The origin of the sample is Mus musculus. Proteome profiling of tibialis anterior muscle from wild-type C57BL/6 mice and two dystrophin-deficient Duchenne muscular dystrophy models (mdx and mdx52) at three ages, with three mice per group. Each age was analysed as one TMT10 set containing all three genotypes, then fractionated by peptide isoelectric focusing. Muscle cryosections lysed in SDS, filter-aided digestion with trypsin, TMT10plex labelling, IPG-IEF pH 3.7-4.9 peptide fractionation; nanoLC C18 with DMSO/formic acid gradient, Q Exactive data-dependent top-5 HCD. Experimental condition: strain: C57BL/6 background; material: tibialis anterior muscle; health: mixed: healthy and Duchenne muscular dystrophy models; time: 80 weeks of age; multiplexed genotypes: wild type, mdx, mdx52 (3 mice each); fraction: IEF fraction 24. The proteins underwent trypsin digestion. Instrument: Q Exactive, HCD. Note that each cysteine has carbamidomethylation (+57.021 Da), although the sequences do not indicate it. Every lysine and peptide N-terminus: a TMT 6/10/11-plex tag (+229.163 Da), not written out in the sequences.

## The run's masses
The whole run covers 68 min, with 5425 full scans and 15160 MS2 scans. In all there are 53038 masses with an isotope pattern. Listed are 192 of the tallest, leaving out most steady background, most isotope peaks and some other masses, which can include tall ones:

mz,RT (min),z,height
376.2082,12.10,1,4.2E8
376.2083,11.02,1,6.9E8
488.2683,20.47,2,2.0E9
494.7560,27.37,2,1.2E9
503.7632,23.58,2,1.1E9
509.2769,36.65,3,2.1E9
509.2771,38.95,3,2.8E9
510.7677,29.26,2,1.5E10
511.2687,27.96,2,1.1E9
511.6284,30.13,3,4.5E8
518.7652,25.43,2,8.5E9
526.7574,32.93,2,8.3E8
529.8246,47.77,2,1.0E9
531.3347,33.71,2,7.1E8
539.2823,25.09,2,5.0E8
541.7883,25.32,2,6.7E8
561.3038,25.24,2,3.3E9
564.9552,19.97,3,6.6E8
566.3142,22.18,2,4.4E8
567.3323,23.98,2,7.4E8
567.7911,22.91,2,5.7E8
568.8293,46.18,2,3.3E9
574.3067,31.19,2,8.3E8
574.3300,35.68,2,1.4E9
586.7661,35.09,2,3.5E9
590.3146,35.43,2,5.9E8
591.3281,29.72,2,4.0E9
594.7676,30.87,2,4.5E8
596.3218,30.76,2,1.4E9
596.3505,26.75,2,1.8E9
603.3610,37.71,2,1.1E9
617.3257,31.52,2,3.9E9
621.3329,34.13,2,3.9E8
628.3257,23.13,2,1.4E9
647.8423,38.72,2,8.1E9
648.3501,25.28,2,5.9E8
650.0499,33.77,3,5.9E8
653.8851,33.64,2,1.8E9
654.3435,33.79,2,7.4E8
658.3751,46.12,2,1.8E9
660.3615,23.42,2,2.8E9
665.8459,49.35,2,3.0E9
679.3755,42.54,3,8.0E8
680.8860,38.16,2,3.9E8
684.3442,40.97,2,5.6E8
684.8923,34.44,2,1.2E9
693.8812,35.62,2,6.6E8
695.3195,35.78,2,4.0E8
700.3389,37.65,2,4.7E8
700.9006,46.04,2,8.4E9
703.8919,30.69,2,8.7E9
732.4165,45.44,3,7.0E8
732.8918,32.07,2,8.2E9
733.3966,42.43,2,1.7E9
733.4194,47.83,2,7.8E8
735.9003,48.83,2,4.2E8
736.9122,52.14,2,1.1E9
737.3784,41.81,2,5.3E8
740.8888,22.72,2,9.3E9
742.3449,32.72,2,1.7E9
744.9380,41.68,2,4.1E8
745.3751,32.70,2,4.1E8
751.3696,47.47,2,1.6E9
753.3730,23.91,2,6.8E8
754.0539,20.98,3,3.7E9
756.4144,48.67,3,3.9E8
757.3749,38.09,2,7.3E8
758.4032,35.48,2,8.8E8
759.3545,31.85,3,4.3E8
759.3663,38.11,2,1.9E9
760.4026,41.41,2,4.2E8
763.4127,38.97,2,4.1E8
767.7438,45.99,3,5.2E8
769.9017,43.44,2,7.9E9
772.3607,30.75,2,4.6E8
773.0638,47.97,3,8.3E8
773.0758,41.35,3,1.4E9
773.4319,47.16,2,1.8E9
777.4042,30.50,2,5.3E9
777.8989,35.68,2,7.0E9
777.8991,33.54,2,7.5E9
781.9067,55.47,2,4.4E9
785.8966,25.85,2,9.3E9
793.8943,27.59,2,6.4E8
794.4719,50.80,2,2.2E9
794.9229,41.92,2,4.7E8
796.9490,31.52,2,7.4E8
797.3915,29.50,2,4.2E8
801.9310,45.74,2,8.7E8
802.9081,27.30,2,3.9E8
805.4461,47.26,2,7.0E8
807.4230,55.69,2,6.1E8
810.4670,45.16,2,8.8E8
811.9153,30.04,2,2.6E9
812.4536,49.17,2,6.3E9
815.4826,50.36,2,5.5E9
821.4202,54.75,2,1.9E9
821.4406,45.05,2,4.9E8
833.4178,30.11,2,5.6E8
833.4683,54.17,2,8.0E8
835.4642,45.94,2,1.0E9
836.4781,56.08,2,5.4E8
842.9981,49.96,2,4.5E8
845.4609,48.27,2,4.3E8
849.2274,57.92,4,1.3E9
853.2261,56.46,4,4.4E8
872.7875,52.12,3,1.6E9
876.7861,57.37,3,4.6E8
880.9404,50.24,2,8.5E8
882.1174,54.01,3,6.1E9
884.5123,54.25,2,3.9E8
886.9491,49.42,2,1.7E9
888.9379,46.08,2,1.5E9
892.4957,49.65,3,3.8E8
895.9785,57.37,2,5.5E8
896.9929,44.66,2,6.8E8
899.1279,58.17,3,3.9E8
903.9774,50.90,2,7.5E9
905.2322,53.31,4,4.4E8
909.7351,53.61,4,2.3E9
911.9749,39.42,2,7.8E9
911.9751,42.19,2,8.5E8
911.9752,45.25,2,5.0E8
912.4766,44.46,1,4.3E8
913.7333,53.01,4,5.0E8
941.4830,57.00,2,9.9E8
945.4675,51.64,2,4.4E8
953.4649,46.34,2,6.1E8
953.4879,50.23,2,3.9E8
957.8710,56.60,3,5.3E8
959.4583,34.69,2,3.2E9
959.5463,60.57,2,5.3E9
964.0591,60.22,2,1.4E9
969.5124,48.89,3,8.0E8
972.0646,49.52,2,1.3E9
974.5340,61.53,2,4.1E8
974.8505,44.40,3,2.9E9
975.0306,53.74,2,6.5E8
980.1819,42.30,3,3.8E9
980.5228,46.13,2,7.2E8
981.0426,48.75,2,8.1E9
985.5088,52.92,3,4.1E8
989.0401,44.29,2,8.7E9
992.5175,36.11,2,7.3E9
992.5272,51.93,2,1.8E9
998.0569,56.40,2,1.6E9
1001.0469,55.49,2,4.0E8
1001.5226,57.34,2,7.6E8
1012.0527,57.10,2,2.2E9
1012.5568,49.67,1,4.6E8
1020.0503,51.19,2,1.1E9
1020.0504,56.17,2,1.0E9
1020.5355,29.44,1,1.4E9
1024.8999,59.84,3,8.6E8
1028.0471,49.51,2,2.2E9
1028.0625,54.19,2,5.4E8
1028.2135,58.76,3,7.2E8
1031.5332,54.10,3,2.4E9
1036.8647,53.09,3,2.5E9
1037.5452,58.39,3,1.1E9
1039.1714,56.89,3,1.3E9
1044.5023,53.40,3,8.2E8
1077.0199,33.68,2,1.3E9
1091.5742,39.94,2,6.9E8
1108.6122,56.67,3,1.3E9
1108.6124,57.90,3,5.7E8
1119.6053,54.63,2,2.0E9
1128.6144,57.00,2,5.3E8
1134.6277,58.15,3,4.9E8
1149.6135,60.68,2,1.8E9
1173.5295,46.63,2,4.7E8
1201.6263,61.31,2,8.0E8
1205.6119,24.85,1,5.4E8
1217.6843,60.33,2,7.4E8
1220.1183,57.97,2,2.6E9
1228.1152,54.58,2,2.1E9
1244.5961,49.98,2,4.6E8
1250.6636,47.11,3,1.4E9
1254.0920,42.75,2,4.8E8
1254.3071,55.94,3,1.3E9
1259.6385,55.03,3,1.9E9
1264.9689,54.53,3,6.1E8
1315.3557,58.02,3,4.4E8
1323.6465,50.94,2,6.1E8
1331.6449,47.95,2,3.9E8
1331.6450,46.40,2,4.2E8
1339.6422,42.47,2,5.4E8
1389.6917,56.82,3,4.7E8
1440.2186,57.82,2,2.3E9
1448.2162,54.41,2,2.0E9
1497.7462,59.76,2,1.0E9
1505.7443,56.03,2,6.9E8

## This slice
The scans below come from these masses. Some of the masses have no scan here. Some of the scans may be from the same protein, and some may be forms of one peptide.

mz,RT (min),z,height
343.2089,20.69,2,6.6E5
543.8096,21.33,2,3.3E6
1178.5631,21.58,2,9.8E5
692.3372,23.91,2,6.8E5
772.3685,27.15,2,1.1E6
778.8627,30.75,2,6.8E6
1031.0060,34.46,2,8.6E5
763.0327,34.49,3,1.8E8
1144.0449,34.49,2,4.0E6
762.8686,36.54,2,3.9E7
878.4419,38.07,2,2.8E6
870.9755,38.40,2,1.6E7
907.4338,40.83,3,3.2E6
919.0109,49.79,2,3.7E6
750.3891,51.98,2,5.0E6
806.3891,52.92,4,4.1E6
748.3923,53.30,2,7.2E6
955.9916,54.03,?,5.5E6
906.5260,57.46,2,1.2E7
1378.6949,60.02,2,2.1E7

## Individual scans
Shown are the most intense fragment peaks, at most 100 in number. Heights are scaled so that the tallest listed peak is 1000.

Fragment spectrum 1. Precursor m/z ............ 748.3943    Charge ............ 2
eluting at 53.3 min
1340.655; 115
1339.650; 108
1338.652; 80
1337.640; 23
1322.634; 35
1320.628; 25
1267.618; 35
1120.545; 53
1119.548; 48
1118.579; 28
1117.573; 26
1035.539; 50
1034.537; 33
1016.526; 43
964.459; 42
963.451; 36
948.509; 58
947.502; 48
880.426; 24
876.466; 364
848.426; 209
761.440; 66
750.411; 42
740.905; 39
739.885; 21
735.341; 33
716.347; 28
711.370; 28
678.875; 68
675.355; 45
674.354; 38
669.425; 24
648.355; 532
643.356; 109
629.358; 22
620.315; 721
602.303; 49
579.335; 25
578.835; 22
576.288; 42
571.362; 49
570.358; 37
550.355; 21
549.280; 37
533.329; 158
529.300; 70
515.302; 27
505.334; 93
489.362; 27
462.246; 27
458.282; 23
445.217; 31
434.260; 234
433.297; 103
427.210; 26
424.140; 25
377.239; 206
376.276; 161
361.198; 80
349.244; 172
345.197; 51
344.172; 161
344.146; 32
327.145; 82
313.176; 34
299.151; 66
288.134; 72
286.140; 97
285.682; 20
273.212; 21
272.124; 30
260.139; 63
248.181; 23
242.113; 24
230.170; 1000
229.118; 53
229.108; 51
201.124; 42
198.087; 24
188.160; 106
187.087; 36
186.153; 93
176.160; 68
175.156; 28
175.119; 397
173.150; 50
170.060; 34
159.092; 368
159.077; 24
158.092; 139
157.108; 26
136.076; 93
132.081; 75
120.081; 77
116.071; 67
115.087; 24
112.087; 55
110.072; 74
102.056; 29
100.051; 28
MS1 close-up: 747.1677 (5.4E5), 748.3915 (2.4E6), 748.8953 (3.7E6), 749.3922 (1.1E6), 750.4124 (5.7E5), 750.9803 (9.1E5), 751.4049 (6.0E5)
Ranking:
- FGVDLDASTWR (99%)
From: Trifunctional purine biosynthetic protein adenosine-3 (Gart, Q64737)
Assigned peaks: 112.09 = R-NH3 immonium, 120.08 = F immonium, 157.11 = y1-H2O, 158.09 = y1-NH3, 159.08 = int. AS, 159.09 = W immonium, 175.12 = y1, 201.12 = int. DL-CO, 229.12 = int. DL, 230.17 = intact tag, 260.14 = int. TW-CO, 272.12 = int. GVD, 288.13 = int. TW, 344.15 = int. DLD, 344.17 = y2-NH3, 349.24 = a1, 361.20 = y2, 377.24 = b1, 434.26 = b2, 445.22 = y3-NH3, 462.25 = y3, 505.33 = a3, 533.33 = b3, 549.28 = y4, 602.30 = y5-H2O, 620.32 = y5, 648.36 = b4, 735.34 = y6, 761.44 = b5, 848.43 = y7, 876.47 = b6, 947.50 = b7, 963.45 = y8, 964.46 = y8 isotope, 1016.53 = b8-H2O, 1034.54 = b8, 1117.57 = b9-H2O, 1118.58 = b9-H2O isotope, 1119.55 = y10, 1120.55 = y10 isotope

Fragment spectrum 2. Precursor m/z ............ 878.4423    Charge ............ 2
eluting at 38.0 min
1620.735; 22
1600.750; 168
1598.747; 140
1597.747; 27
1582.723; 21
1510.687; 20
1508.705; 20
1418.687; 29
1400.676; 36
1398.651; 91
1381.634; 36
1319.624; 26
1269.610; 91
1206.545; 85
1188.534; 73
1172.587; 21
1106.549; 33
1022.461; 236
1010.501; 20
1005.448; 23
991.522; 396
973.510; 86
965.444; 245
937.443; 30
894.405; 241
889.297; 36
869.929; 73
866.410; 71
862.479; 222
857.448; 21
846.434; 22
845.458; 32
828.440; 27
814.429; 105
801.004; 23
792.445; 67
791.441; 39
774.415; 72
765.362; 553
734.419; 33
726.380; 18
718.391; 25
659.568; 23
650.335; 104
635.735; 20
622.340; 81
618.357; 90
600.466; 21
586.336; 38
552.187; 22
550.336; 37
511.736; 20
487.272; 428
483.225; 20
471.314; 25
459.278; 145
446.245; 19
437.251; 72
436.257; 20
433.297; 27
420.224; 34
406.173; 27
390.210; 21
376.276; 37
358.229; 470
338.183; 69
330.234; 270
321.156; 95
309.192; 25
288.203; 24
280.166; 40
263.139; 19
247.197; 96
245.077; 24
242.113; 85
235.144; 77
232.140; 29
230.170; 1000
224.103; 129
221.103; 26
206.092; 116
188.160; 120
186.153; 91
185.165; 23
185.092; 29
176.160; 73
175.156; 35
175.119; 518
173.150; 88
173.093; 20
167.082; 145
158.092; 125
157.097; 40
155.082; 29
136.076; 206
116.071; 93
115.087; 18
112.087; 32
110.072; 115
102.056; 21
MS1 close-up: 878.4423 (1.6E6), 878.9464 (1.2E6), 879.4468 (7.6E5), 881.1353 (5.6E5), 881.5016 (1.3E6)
Ranking:
- QEYDEAGP(+15.99)PIVHR (15%)
- QEYDEAGPP(+15.99)IVHR (15%)
- QEYDEAGPPIVH(+15.99)R (10%)
From: Beta-actin-like protein 2 (Actbl2, Q8BFZ3), if the peptide is right
Assigned peaks for the first candidate: 102.06 = E immonium, 110.07 = H immonium, 112.09 = R-NH3 immonium, 136.08 = Y immonium, 158.09 = y1-NH3, 175.12 = y1, 230.17 = intact tag, 242.11 = int. AGP(+15.99), 245.08 = int. DE, 330.23 = a1, 358.23 = b1, 459.28 = a2, 487.27 = b2, 622.34 = a3, 650.34 = b3, 734.42 = y6, 765.36 = b4, 774.42 = y7-NH3, 791.44 = y7, 845.46 = y8-NH3, 862.48 = y8, 866.41 = a5, 869.93 = prec-NH3 2+, 894.41 = b5, 937.44 = a6, 965.44 = b6, 973.51 = y9-H2O, 991.52 = y9, 1005.45 = b7-NH3, 1022.46 = b7, 1106.55 = y10, 1269.61 = y11, 1381.63 = y12-NH3, 1398.65 = y12

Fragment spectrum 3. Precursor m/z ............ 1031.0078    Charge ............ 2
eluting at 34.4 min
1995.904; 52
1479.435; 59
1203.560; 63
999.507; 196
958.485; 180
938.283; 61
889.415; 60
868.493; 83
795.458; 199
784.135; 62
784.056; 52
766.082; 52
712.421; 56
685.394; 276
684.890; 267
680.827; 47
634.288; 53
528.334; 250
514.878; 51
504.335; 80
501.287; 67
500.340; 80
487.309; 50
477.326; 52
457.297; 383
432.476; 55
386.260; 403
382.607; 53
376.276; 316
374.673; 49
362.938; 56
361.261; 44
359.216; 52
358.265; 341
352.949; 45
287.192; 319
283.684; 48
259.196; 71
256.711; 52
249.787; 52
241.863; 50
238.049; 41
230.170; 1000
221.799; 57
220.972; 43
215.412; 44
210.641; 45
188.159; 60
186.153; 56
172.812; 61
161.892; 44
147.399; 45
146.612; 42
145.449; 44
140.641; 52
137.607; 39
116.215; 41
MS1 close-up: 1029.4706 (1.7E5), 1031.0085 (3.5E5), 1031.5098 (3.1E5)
Ranking:
- GVAAMTM(+15.99)DEDYQQK (50%)
- GVAAM(+15.99)TMDEDYQQK (50%)
From: Intermembrane lipid transfer protein VPS13A (Vps13a, Q5H8C4)
Assigned peaks for the first candidate: 230.17 = intact tag, 259.20 = a1, 287.19 = b1, 358.27 = a2, 376.28 = y1, 386.26 = b2, 457.30 = b3, 487.31 = y2-NH3, 500.34 = a4, 504.34 = y2, 528.33 = b4, 795.46 = y4, 958.49 = b8-CH4SO

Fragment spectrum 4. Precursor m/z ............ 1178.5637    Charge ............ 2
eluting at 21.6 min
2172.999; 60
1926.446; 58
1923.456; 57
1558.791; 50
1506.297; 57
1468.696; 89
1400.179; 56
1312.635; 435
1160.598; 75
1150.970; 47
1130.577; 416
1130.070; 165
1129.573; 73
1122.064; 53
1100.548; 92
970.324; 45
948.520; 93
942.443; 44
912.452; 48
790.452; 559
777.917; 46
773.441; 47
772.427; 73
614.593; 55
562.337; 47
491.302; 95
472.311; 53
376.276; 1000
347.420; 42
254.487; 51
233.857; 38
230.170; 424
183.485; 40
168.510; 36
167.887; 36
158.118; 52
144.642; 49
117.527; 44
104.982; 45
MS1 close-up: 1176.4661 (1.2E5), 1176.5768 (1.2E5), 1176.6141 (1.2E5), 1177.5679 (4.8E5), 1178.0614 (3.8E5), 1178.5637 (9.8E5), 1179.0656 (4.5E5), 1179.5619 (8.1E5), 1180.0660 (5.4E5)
Ranking: none found

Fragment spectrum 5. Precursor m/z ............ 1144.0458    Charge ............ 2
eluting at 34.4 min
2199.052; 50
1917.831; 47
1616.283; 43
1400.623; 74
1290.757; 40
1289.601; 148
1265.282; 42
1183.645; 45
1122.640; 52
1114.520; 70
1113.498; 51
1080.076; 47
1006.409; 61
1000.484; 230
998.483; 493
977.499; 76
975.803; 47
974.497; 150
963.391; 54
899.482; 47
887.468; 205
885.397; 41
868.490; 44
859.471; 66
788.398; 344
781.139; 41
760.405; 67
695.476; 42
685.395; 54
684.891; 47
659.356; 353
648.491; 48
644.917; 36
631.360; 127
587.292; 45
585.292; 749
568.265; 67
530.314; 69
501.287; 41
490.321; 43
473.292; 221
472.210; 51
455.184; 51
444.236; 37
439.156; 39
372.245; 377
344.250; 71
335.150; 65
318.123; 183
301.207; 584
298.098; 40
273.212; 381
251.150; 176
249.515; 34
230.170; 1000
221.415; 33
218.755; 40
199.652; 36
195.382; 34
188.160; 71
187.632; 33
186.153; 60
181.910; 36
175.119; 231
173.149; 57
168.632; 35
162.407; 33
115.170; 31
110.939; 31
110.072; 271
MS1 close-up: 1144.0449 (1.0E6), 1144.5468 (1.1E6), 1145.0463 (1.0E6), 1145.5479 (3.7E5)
Ranking:
- AATGEEVSAEDLGGADLHCR (99%)
From: Methylcrotonoyl-CoA carboxylase beta chain, mitochondrial (Mccc2, Q3ULD5)
Assigned peaks: 110.07 = H immonium, 175.12 = y1, 230.17 = intact tag, 251.15 = int. LH, 273.21 = a1, 298.10 = int. HC, 301.21 = b1, 318.12 = y2-NH3, 335.15 = y2, 344.25 = a2, 372.25 = b2, 455.18 = y3-NH3, 472.21 = y3, 473.29 = b3, 530.31 = b4, 568.27 = y4-NH3, 585.29 = y4, 631.36 = a5, 659.36 = b5, 760.41 = a6, 788.40 = b6, 859.47 = a7, 885.40 = y8, 887.47 = b7, 974.50 = b8, 998.48 = y9, 1289.60 = b11, 1400.62 = y13

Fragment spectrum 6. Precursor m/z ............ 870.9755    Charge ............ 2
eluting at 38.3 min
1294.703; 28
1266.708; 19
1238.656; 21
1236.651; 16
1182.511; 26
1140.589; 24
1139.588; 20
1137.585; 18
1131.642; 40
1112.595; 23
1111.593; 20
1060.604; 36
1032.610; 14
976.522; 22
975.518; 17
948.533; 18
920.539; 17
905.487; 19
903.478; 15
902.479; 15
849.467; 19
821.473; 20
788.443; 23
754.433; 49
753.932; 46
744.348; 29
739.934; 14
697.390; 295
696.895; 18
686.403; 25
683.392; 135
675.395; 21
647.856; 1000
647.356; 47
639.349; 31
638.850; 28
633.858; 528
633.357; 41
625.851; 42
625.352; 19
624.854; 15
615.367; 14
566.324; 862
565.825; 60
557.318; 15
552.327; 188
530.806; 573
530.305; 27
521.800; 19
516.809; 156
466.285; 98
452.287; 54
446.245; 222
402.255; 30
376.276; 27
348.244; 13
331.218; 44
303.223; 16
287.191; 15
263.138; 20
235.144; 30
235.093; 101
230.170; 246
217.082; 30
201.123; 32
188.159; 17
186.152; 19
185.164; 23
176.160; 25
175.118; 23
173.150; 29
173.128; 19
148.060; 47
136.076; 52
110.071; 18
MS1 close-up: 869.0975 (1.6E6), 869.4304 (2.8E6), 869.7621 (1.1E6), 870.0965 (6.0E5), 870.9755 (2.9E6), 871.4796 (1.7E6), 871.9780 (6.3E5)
Ranking:
- TDKQEAYVLSE (99%)
From: S-adenosylmethionine decarboxylase proenzyme 1 (Amd1, P0DMN7) (or a close relative)
Assigned peaks: 136.08 = Y immonium, 148.06 = y1, 173.13 = int. LS-CO, 201.12 = int. LS, 217.08 = y2-H2O, 230.17 = intact tag, 235.09 = y2, 235.14 = int. YV-CO, 263.14 = int. YV, 303.22 = a1, 331.22 = b1, 446.25 = b2, 521.80 = b5-H2O 2+, 530.81 = b5 2+, 557.32 = b6-H2O 2+, 566.32 = b6 2+, 615.37 = int. KQE, 638.85 = b7-H2O 2+, 639.35 = b7-NH3 2+, 647.86 = b7 2+, 686.40 = int. KQEA, 697.39 = b8 2+, 753.93 = b9 2+, 754.43 = b9 2+ isotope, 788.44 = b10-H2O 2+, 1032.61 = a5, 1060.60 = b5, 1131.64 = b6, 1266.71 = a7, 1294.70 = b7

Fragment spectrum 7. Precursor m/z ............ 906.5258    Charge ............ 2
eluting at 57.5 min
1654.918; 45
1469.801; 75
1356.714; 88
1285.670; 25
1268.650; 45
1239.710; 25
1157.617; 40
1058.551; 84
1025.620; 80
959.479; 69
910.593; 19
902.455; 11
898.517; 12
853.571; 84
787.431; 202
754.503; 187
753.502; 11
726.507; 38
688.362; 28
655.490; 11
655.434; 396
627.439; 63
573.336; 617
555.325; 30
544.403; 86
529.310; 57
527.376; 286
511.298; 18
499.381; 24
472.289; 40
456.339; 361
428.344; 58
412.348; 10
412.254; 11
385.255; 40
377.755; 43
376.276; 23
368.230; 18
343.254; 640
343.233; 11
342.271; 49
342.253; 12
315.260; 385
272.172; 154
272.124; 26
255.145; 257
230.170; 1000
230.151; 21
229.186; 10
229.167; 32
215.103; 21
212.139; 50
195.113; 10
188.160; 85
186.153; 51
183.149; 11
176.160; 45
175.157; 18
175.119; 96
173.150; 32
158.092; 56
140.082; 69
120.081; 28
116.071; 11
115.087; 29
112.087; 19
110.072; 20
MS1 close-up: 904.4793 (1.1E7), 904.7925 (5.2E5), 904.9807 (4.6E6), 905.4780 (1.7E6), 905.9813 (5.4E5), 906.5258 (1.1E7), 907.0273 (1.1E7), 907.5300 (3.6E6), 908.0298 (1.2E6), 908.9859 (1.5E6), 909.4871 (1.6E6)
Ranking:
- ILAQVVGDVDTSLPR (99%)
From: 116 kDa U5 small nuclear ribonucleoprotein component (Eftud2, O08810)
Assigned peaks: 112.09 = R-NH3 immonium, 158.09 = y1-NH3, 175.12 = y1, 215.10 = int. DV, 230.17 = intact tag, 255.15 = y2-NH3, 272.12 = int. VGD, 272.17 = y2, 315.26 = a1, 343.25 = b1, 368.23 = y3-NH3, 385.26 = y3, 412.25 = int. LAQV, 428.34 = a2, 456.34 = b2, 472.29 = y4, 499.38 = a3, 527.38 = b3, 555.33 = y5-H2O, 573.34 = y5, 627.44 = a4, 655.43 = b4, 688.36 = y6, 726.51 = a5, 754.50 = b5, 787.43 = y7, 853.57 = b6, 902.46 = y8, 910.59 = b7, 959.48 = y9, 1025.62 = b8, 1058.55 = y10, 1157.62 = y11, 1239.71 = b10, 1268.65 = y12-NH3, 1285.67 = y12, 1356.71 = y13, 1469.80 = y14

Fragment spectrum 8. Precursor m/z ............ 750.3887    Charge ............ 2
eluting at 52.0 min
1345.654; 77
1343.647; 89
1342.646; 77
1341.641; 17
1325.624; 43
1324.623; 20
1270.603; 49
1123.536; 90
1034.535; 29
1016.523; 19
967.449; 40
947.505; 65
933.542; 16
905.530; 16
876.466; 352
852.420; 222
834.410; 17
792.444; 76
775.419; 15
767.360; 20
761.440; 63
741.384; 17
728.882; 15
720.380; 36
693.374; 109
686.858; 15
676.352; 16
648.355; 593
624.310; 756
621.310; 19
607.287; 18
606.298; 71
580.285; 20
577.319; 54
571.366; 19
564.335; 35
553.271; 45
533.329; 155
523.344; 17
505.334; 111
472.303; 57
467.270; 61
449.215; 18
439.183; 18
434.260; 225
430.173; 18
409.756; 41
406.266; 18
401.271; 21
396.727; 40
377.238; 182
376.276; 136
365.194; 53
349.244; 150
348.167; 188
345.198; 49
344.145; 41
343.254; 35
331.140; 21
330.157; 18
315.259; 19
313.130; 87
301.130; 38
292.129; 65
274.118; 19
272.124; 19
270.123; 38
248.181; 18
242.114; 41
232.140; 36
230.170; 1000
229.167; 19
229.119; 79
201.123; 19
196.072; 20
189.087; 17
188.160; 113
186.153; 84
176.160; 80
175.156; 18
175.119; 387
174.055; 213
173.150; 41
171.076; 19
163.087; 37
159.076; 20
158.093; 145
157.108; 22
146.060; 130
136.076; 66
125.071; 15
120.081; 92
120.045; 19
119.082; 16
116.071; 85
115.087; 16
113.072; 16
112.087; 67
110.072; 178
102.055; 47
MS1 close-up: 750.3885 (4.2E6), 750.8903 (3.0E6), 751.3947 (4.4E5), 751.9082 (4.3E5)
Relative to scan 1, the neutral mass is about 3.99 Da heavier. Shared peaks include that scan's b2, b3, b4, b5, b6, b7, b8 and y1. Shifted by that mass: scan 1's y2 to 365.19, y4 to 553.27, y5 to 624.31, y7 to 852.42, y8 to 967.45.
Ranking:
- FGVDLDASTW(+3.99)R (90%)
From: Trifunctional purine biosynthetic protein adenosine-3 (Gart, Q64737)
Assigned peaks: 112.09 = R-NH3 immonium, 120.08 = F immonium, 157.11 = y1-H2O, 158.09 = y1-NH3, 159.08 = int. AS, 171.08 = int. ST-H2O, 175.12 = y1, 189.09 = int. ST, 201.12 = int. DL-CO, 229.12 = int. DL, 230.17 = intact tag, 272.12 = int. GVD, 274.12 = int. TW(+3.99)-H2O, 292.13 = int. TW(+3.99), 344.15 = int. DLD, 348.17 = y2-NH3, 349.24 = a1, 365.19 = y2, 377.24 = b1, 406.27 = a2, 434.26 = b2, 449.22 = y3-NH3, 505.33 = a3, 533.33 = b3, 553.27 = y4, 606.30 = y5-H2O, 607.29 = y5-NH3, 624.31 = y5, 648.36 = b4, 741.38 = prec-H2O 2+, 761.44 = b5, 834.41 = y7-H2O, 852.42 = y7, 876.47 = b6, 947.51 = b7, 967.45 = y8, 1016.52 = b8-H2O, 1034.54 = b8, 1123.54 = y10

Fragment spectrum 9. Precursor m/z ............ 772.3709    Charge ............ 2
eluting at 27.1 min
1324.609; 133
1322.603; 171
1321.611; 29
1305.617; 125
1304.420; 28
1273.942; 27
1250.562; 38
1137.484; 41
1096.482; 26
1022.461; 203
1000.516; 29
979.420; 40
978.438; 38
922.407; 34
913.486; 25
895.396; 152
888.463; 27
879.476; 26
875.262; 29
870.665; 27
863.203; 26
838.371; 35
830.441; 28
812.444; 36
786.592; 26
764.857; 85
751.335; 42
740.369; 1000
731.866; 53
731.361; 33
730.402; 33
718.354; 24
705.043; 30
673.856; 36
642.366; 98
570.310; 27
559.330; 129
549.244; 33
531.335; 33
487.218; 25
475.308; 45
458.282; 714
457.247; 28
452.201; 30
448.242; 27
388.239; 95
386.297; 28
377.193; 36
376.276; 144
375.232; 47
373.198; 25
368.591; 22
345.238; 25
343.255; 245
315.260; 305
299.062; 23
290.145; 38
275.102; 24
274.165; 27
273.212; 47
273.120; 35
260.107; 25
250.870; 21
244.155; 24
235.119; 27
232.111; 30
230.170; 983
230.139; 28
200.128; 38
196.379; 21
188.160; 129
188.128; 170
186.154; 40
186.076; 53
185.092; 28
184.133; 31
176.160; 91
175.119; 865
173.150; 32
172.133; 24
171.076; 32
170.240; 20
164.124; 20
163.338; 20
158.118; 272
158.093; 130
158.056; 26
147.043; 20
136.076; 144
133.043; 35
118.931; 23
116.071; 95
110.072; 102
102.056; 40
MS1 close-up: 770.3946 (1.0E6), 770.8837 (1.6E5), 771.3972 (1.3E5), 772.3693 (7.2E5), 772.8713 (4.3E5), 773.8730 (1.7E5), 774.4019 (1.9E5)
Ranking:
- LDTM(+15.99)STTCVDR (99%)
From: Nuclear cap-binding protein subunit 1 (Ncbp1, Q3UYV9)
Assigned peaks: 133.04 = C(cam) immonium, 158.09 = y1-NH3, 175.12 = y1, 230.17 = intact tag, 273.12 = y2-NH3, 290.15 = y2, 315.26 = a1, 343.26 = b1, 458.28 = b2, 531.34 = a3, 549.24 = y4, 559.33 = b3, 642.37 = b4-CH4SO, 740.37 = prec-CH4SO 2+, 751.34 = y6, 830.44 = b6-CH4SO, 838.37 = y7, 1022.46 = y9-CH4SO, 1137.48 = y10-CH4SO, 1305.62 = b10-CH4SO

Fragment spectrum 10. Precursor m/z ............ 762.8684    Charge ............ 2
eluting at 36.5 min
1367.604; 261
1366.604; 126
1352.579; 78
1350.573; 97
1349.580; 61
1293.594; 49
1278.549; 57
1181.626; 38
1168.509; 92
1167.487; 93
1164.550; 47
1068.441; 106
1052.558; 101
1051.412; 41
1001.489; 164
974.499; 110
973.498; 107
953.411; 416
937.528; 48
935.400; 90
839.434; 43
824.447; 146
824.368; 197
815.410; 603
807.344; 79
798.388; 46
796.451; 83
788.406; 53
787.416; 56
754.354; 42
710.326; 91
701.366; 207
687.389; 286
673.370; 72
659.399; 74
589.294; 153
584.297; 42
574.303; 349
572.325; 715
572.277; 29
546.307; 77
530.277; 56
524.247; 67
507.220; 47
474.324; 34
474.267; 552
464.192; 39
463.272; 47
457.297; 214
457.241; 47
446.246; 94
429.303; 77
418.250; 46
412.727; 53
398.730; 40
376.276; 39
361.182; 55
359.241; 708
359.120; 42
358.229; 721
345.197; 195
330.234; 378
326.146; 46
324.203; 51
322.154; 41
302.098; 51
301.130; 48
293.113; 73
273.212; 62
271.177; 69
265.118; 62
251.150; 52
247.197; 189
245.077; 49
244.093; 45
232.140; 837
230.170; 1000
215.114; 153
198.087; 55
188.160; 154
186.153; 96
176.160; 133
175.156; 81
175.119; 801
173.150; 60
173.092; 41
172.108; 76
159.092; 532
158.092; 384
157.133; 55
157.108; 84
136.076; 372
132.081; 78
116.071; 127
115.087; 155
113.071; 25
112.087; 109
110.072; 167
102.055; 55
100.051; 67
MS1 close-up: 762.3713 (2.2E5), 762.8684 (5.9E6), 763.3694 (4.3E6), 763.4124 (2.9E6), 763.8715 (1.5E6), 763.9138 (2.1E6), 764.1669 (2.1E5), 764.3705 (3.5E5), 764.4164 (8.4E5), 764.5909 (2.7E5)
Ranking:
- QVDENWYEGR (99%)
From: Sorbin and SH3 domain containing 1 (Sorbs1, A0A5F8MPJ2)
Assigned peaks: 102.06 = E immonium, 112.09 = R-NH3 immonium, 136.08 = Y immonium, 157.11 = y1-H2O, 158.09 = y1-NH3, 159.09 = W immonium, 175.12 = y1, 215.11 = y2-NH3, 230.17 = intact tag, 232.14 = y2, 244.09 = int. EN, 245.08 = int. DE, 265.12 = int. YE-CO, 293.11 = int. YE, 301.13 = int. NW, 330.23 = a1, 358.23 = b1, 359.12 = int. DEN, 361.18 = y3, 429.30 = a2, 457.30 = b2, 464.19 = int. NWY, 507.22 = y4-NH3, 524.25 = y4, 572.33 = b3, 673.37 = a4, 701.37 = b4, 710.33 = y5, 754.35 = prec-NH3 2+, 787.42 = a5, 798.39 = b5-NH3, 807.34 = y6-NH3, 815.41 = b5, 824.37 = y6, 935.40 = y7-H2O, 953.41 = y7, 973.50 = a6, 974.50 = a6 isotope, 1001.49 = b6, 1051.41 = y8-NH3, 1068.44 = y8, 1164.55 = b7, 1293.59 = b8
Another precursor seems to contribute: DTQLHLDDALR [z=2] - 359.24 = y3, 446.25 = b2, 474.27 = y4, 574.30 = b3, 589.29 = y5, 687.39 = b4, 824.45 = b5, 839.43 = y7, 937.53 = b6, 1052.56 = b7, 1181.63 = y10

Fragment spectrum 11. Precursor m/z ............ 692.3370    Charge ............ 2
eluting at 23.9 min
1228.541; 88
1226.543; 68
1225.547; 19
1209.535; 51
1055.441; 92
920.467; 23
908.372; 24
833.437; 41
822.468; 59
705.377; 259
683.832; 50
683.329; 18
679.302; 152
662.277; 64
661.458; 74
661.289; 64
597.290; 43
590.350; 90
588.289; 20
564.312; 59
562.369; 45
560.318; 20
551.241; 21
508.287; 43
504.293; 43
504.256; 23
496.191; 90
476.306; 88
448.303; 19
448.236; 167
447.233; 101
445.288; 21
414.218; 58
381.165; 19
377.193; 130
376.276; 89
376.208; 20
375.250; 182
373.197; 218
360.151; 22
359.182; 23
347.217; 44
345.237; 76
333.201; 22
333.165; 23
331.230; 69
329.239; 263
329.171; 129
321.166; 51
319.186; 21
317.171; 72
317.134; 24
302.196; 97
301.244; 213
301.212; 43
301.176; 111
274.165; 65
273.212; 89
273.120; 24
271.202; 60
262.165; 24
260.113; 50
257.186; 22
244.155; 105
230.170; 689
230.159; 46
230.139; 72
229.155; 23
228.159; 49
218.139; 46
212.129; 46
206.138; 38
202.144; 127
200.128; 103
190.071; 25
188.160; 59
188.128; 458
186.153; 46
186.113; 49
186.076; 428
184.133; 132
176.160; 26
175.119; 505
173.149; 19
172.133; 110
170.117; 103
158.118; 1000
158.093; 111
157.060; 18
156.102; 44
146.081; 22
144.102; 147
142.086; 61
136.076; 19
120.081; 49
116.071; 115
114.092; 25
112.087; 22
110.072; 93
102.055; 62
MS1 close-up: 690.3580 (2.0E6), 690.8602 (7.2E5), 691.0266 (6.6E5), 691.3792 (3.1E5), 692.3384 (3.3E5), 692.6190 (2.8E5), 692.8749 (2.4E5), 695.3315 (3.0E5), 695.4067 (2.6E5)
Ranking:
- VFNDQSSSDR (99%)
From: Ubiquitin thioesterase OTUB2 (Otub2, Q9CQX0)
Assigned peaks: 112.09 = R-NH3 immonium, 120.08 = F immonium, 158.09 = y1-NH3, 175.12 = y1, 230.17 = intact tag, 273.12 = y2-NH3, 301.24 = a1, 329.24 = b1, 360.15 = y3-NH3, 476.31 = b2, 551.24 = y5, 590.35 = b3, 661.29 = y6-H2O, 662.28 = y6-NH3, 679.30 = y6, 683.33 = prec-H2O 2+, 683.83 = prec-NH3 2+, 705.38 = b4, 833.44 = b5, 908.37 = y8, 920.47 = b6, 1055.44 = y9

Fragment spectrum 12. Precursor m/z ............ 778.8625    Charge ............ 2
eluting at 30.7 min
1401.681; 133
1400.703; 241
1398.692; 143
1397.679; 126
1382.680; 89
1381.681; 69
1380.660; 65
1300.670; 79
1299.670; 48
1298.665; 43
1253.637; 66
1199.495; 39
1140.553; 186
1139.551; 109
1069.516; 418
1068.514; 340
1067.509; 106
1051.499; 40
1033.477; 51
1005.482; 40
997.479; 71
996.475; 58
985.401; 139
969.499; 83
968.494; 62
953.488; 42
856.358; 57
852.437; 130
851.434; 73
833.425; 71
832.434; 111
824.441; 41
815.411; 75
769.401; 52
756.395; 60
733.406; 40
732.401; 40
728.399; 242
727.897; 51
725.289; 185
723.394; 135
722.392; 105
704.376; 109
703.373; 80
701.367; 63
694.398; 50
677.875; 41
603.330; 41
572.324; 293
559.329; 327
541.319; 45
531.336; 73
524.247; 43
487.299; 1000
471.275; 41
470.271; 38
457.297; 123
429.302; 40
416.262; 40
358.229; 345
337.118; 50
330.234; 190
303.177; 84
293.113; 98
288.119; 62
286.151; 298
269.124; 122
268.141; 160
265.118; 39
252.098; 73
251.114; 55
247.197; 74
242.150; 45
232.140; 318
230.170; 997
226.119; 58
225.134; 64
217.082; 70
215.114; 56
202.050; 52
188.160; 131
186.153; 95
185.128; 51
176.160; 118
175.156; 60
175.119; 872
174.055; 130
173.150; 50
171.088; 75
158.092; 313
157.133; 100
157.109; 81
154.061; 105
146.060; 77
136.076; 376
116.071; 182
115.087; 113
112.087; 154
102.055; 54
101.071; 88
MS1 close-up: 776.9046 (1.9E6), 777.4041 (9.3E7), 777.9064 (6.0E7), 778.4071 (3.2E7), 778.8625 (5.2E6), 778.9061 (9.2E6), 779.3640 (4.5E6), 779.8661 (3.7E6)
Compared with scan 10, the neutral mass is about 31.99 Da heavier. Shared peaks include scan 10's b1, b2, b3, b4, b5, y1, y2 and y4. Shifted by that mass: scan 10's b6 to 1033.48, y6 to 856.36, y7 to 985.40.
Ranking:
- QVDENW(+31.99)YEGR (90%)
From: Sorbin and SH3 domain containing 1 (Sorbs1, A0A5F8MPJ2)
Assigned peaks: 101.07 = Q immonium, 102.06 = E immonium, 112.09 = R-NH3 immonium, 136.08 = Y immonium, 157.11 = y1-H2O, 158.09 = y1-NH3, 175.12 = y1, 215.11 = y2-NH3, 230.17 = intact tag, 232.14 = y2, 330.23 = a1, 358.23 = b1, 429.30 = a2, 457.30 = b2, 524.25 = y4, 572.32 = b3, 701.37 = b4, 725.29 = y5-NH3, 815.41 = b5, 856.36 = y6, 985.40 = y7, 1005.48 = a6, 1033.48 = b6, 1199.50 = y9

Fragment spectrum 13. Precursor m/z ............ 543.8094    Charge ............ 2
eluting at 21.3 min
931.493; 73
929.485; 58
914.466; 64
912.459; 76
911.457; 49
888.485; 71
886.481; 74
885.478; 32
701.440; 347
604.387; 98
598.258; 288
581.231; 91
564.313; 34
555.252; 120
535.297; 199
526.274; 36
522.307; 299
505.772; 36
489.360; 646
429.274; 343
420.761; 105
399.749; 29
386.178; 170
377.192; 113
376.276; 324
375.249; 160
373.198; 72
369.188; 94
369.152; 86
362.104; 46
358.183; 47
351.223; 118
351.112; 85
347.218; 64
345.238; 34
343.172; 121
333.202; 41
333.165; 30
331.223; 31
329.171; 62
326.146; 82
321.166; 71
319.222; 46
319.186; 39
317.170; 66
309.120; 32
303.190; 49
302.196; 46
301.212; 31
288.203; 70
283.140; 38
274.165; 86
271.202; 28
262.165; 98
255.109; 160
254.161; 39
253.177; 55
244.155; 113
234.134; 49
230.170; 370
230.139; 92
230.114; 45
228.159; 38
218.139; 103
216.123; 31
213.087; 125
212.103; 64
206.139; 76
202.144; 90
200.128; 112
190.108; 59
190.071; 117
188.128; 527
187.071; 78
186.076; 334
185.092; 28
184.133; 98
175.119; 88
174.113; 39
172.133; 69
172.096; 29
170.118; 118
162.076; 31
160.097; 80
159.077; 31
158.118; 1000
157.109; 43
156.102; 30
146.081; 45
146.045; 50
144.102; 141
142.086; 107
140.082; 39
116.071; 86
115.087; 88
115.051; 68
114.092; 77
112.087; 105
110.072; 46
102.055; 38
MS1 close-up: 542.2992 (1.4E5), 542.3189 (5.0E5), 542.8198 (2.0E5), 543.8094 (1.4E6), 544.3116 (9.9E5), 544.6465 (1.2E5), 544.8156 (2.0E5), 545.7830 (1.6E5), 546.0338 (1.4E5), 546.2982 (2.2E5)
Ranking: unidentified

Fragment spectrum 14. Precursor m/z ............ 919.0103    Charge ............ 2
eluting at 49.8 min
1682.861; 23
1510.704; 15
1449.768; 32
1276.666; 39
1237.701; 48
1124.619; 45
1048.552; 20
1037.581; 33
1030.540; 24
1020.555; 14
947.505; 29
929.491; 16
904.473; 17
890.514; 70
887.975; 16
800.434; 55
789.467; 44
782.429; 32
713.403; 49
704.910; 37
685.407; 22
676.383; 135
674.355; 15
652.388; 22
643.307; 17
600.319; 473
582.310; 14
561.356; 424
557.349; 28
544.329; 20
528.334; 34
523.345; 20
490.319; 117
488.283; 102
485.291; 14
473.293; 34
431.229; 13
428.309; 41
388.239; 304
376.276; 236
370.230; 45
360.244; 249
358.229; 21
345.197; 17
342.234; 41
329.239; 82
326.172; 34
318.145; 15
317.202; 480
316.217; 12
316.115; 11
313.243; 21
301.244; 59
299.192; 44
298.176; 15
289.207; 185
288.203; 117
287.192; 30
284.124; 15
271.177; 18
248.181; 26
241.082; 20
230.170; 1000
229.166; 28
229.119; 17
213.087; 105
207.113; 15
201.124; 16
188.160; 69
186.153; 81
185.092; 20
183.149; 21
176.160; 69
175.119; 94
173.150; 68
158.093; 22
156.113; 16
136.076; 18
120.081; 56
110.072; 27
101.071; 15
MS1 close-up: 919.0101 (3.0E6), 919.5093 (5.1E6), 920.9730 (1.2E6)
Ranking:
- SAPDISFTIDANK (99%)
From: Dystrobrevin alpha (Dtna, Q9D2N4)
Assigned peaks: 120.08 = F immonium, 185.09 = int. PD-CO, 201.12 = int. IS, 213.09 = int. PD, 229.12 = int. DI, 230.17 = intact tag, 284.12 = int. APD, 289.21 = a1, 317.20 = b1, 326.17 = int. PDI, 360.24 = a2, 370.23 = b2-H2O, 376.28 = y1, 388.24 = b2, 473.29 = y2-NH3, 485.29 = b3, 490.32 = y2, 544.33 = y3-NH3, 561.36 = y3, 582.31 = b4-H2O, 600.32 = b4, 676.38 = y4, 685.41 = a5, 713.40 = b5, 782.43 = b6-H2O, 789.47 = y5, 800.43 = b6, 890.51 = y6, 929.49 = b7-H2O, 947.51 = b7, 1020.56 = y7-NH3, 1030.54 = b8-H2O, 1037.58 = y7, 1048.55 = b8, 1124.62 = y8, 1237.70 = y9, 1276.67 = b10, 1449.77 = y11

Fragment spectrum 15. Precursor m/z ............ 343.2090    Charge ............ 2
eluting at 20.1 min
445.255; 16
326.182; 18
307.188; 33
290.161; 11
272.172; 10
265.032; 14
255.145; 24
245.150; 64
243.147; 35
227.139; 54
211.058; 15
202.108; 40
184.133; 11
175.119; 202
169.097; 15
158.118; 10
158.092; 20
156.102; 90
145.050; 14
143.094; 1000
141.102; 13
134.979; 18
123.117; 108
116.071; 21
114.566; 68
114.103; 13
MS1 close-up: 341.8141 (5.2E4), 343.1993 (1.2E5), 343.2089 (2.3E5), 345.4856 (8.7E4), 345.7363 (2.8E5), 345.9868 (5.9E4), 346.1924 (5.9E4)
Ranking: unidentified

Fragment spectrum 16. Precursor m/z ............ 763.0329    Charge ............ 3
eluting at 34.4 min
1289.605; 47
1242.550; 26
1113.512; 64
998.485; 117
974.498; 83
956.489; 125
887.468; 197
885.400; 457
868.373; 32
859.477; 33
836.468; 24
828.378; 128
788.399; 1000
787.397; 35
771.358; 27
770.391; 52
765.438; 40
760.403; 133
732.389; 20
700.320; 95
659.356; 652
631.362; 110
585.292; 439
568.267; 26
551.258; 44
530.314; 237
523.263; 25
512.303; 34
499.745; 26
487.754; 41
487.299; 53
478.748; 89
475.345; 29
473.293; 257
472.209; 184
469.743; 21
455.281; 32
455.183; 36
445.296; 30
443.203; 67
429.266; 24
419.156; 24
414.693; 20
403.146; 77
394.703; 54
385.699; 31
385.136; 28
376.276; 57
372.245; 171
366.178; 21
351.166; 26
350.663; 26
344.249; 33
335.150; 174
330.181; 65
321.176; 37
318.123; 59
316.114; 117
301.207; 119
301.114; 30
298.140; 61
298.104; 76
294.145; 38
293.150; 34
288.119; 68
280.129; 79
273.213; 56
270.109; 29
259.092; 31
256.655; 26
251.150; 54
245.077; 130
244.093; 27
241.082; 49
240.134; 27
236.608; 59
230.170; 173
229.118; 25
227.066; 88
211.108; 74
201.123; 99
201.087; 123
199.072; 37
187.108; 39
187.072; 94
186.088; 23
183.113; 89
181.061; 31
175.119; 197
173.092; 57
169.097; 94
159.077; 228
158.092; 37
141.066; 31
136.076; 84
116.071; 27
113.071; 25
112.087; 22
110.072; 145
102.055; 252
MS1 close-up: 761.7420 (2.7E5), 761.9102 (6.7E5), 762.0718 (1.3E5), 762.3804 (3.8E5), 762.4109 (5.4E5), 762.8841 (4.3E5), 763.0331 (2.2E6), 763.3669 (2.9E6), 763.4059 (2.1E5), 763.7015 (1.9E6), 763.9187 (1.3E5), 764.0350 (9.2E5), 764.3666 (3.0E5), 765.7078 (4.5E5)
The same neutral mass as scan 5, in a different charge state and at about the same time. Recurring here: that scan's b8, b11, y1, y2, y3, y4, y8 and y9.
Ranking:
- AATGEEVSAEDLGGADLHCR (99%)
From: Methylcrotonoyl-CoA carboxylase beta chain, mitochondrial (Mccc2, Q3ULD5)
Assigned peaks: 102.06 = E immonium, 110.07 = H immonium, 112.09 = R-NH3 immonium, 141.07 = int. TG-H2O, 158.09 = y1-NH3, 159.08 = int. TG, 169.10 = int. VS-H2O, 173.09 = int. AT, 175.12 = y1, 186.09 = int. GGA, 187.07 = int. GE, 187.11 = int. VS, 201.09 = int. AE, 201.12 = int. EV-CO, 211.11 = int. EV-H2O, 227.07 = int. ED-H2O, 229.12 = int. EV, 230.17 = intact tag, 236.61 = y3 2+, 241.08 = int. EE-H2O, 244.09 = int. GAD, 245.08 = int. ED, 251.15 = int. LH, 259.09 = int. EE, 270.11 = int. TGE-H2O, 273.21 = a1, 288.12 = int. TGE, 293.15 = y4 2+, 298.10 = int. GEE-H2O, 301.11 = int. GGAD, 301.21 = b1, 316.11 = int. GEE, 318.12 = y2-NH3, 335.15 = y2, 344.25 = a2, 350.66 = y5 2+, 366.18 = int. DLH, 372.25 = b2, 403.15 = int. SAED, 414.69 = y7 2+, 443.20 = y8 2+, 445.30 = a3, 455.18 = y3-NH3, 455.28 = b3-H2O, 472.21 = y3, 473.29 = b3, 499.75 = y9 2+, 512.30 = b4-H2O, 530.31 = b4, 568.27 = y4-NH3, 585.29 = y4, 631.36 = a5, 659.36 = b5, 700.32 = y5, 760.40 = a6, 770.39 = b6-H2O, 771.36 = y6, 788.40 = b6, 828.38 = y7, 859.48 = a7, 868.37 = y8-NH3, 885.40 = y8, 887.47 = b7, 956.49 = b8-H2O, 974.50 = b8, 998.49 = y9, 1113.51 = y10, 1242.55 = y11, 1289.61 = b11

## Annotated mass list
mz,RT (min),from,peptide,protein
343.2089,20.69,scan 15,unknown,-
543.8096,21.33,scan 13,unknown,-
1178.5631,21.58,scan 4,unknown,-
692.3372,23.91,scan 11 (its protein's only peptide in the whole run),VFNDQSSSDR,Otub2 (rests on one peptide)
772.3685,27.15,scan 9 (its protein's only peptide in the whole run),LDTM(+15.99)STTCVDR,Ncbp1 (rests on one peptide)
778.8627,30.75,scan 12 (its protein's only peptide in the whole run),QVDENW(+31.99)YEGR,Sorbs1 (rests on one peptide)
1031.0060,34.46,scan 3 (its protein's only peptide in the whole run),GVAAMTM(+15.99)DEDYQQK (site uncertain),Vps13a (rests on one peptide)
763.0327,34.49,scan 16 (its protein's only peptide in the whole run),AATGEEVSAEDLGGADLHCR,Mccc2 (rests on one peptide)
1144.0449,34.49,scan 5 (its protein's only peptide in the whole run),AATGEEVSAEDLGGADLHCR,Mccc2 (rests on one peptide)
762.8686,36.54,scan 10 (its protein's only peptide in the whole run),QVDENWYEGR,Sorbs1 (rests on one peptide)
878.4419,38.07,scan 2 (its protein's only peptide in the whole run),QEYDEAGP(+15.99)PIVHR (only a guess),"Actbl2, if the peptide is right (rests on one peptide)"
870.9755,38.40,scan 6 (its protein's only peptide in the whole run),TDKQEAYVLSE,Amd1 (or a close relative) (rests on one peptide)
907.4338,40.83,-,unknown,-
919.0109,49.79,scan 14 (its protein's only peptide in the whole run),SAPDISFTIDANK,Dtna (rests on one peptide)
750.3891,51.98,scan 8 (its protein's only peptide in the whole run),FGVDLDASTW(+3.99)R,Gart (rests on one peptide)
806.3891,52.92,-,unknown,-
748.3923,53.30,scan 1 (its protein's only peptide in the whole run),FGVDLDASTWR,Gart (rests on one peptide)
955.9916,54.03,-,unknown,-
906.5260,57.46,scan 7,ILAQVVGDVDTSLPR,Eftud2
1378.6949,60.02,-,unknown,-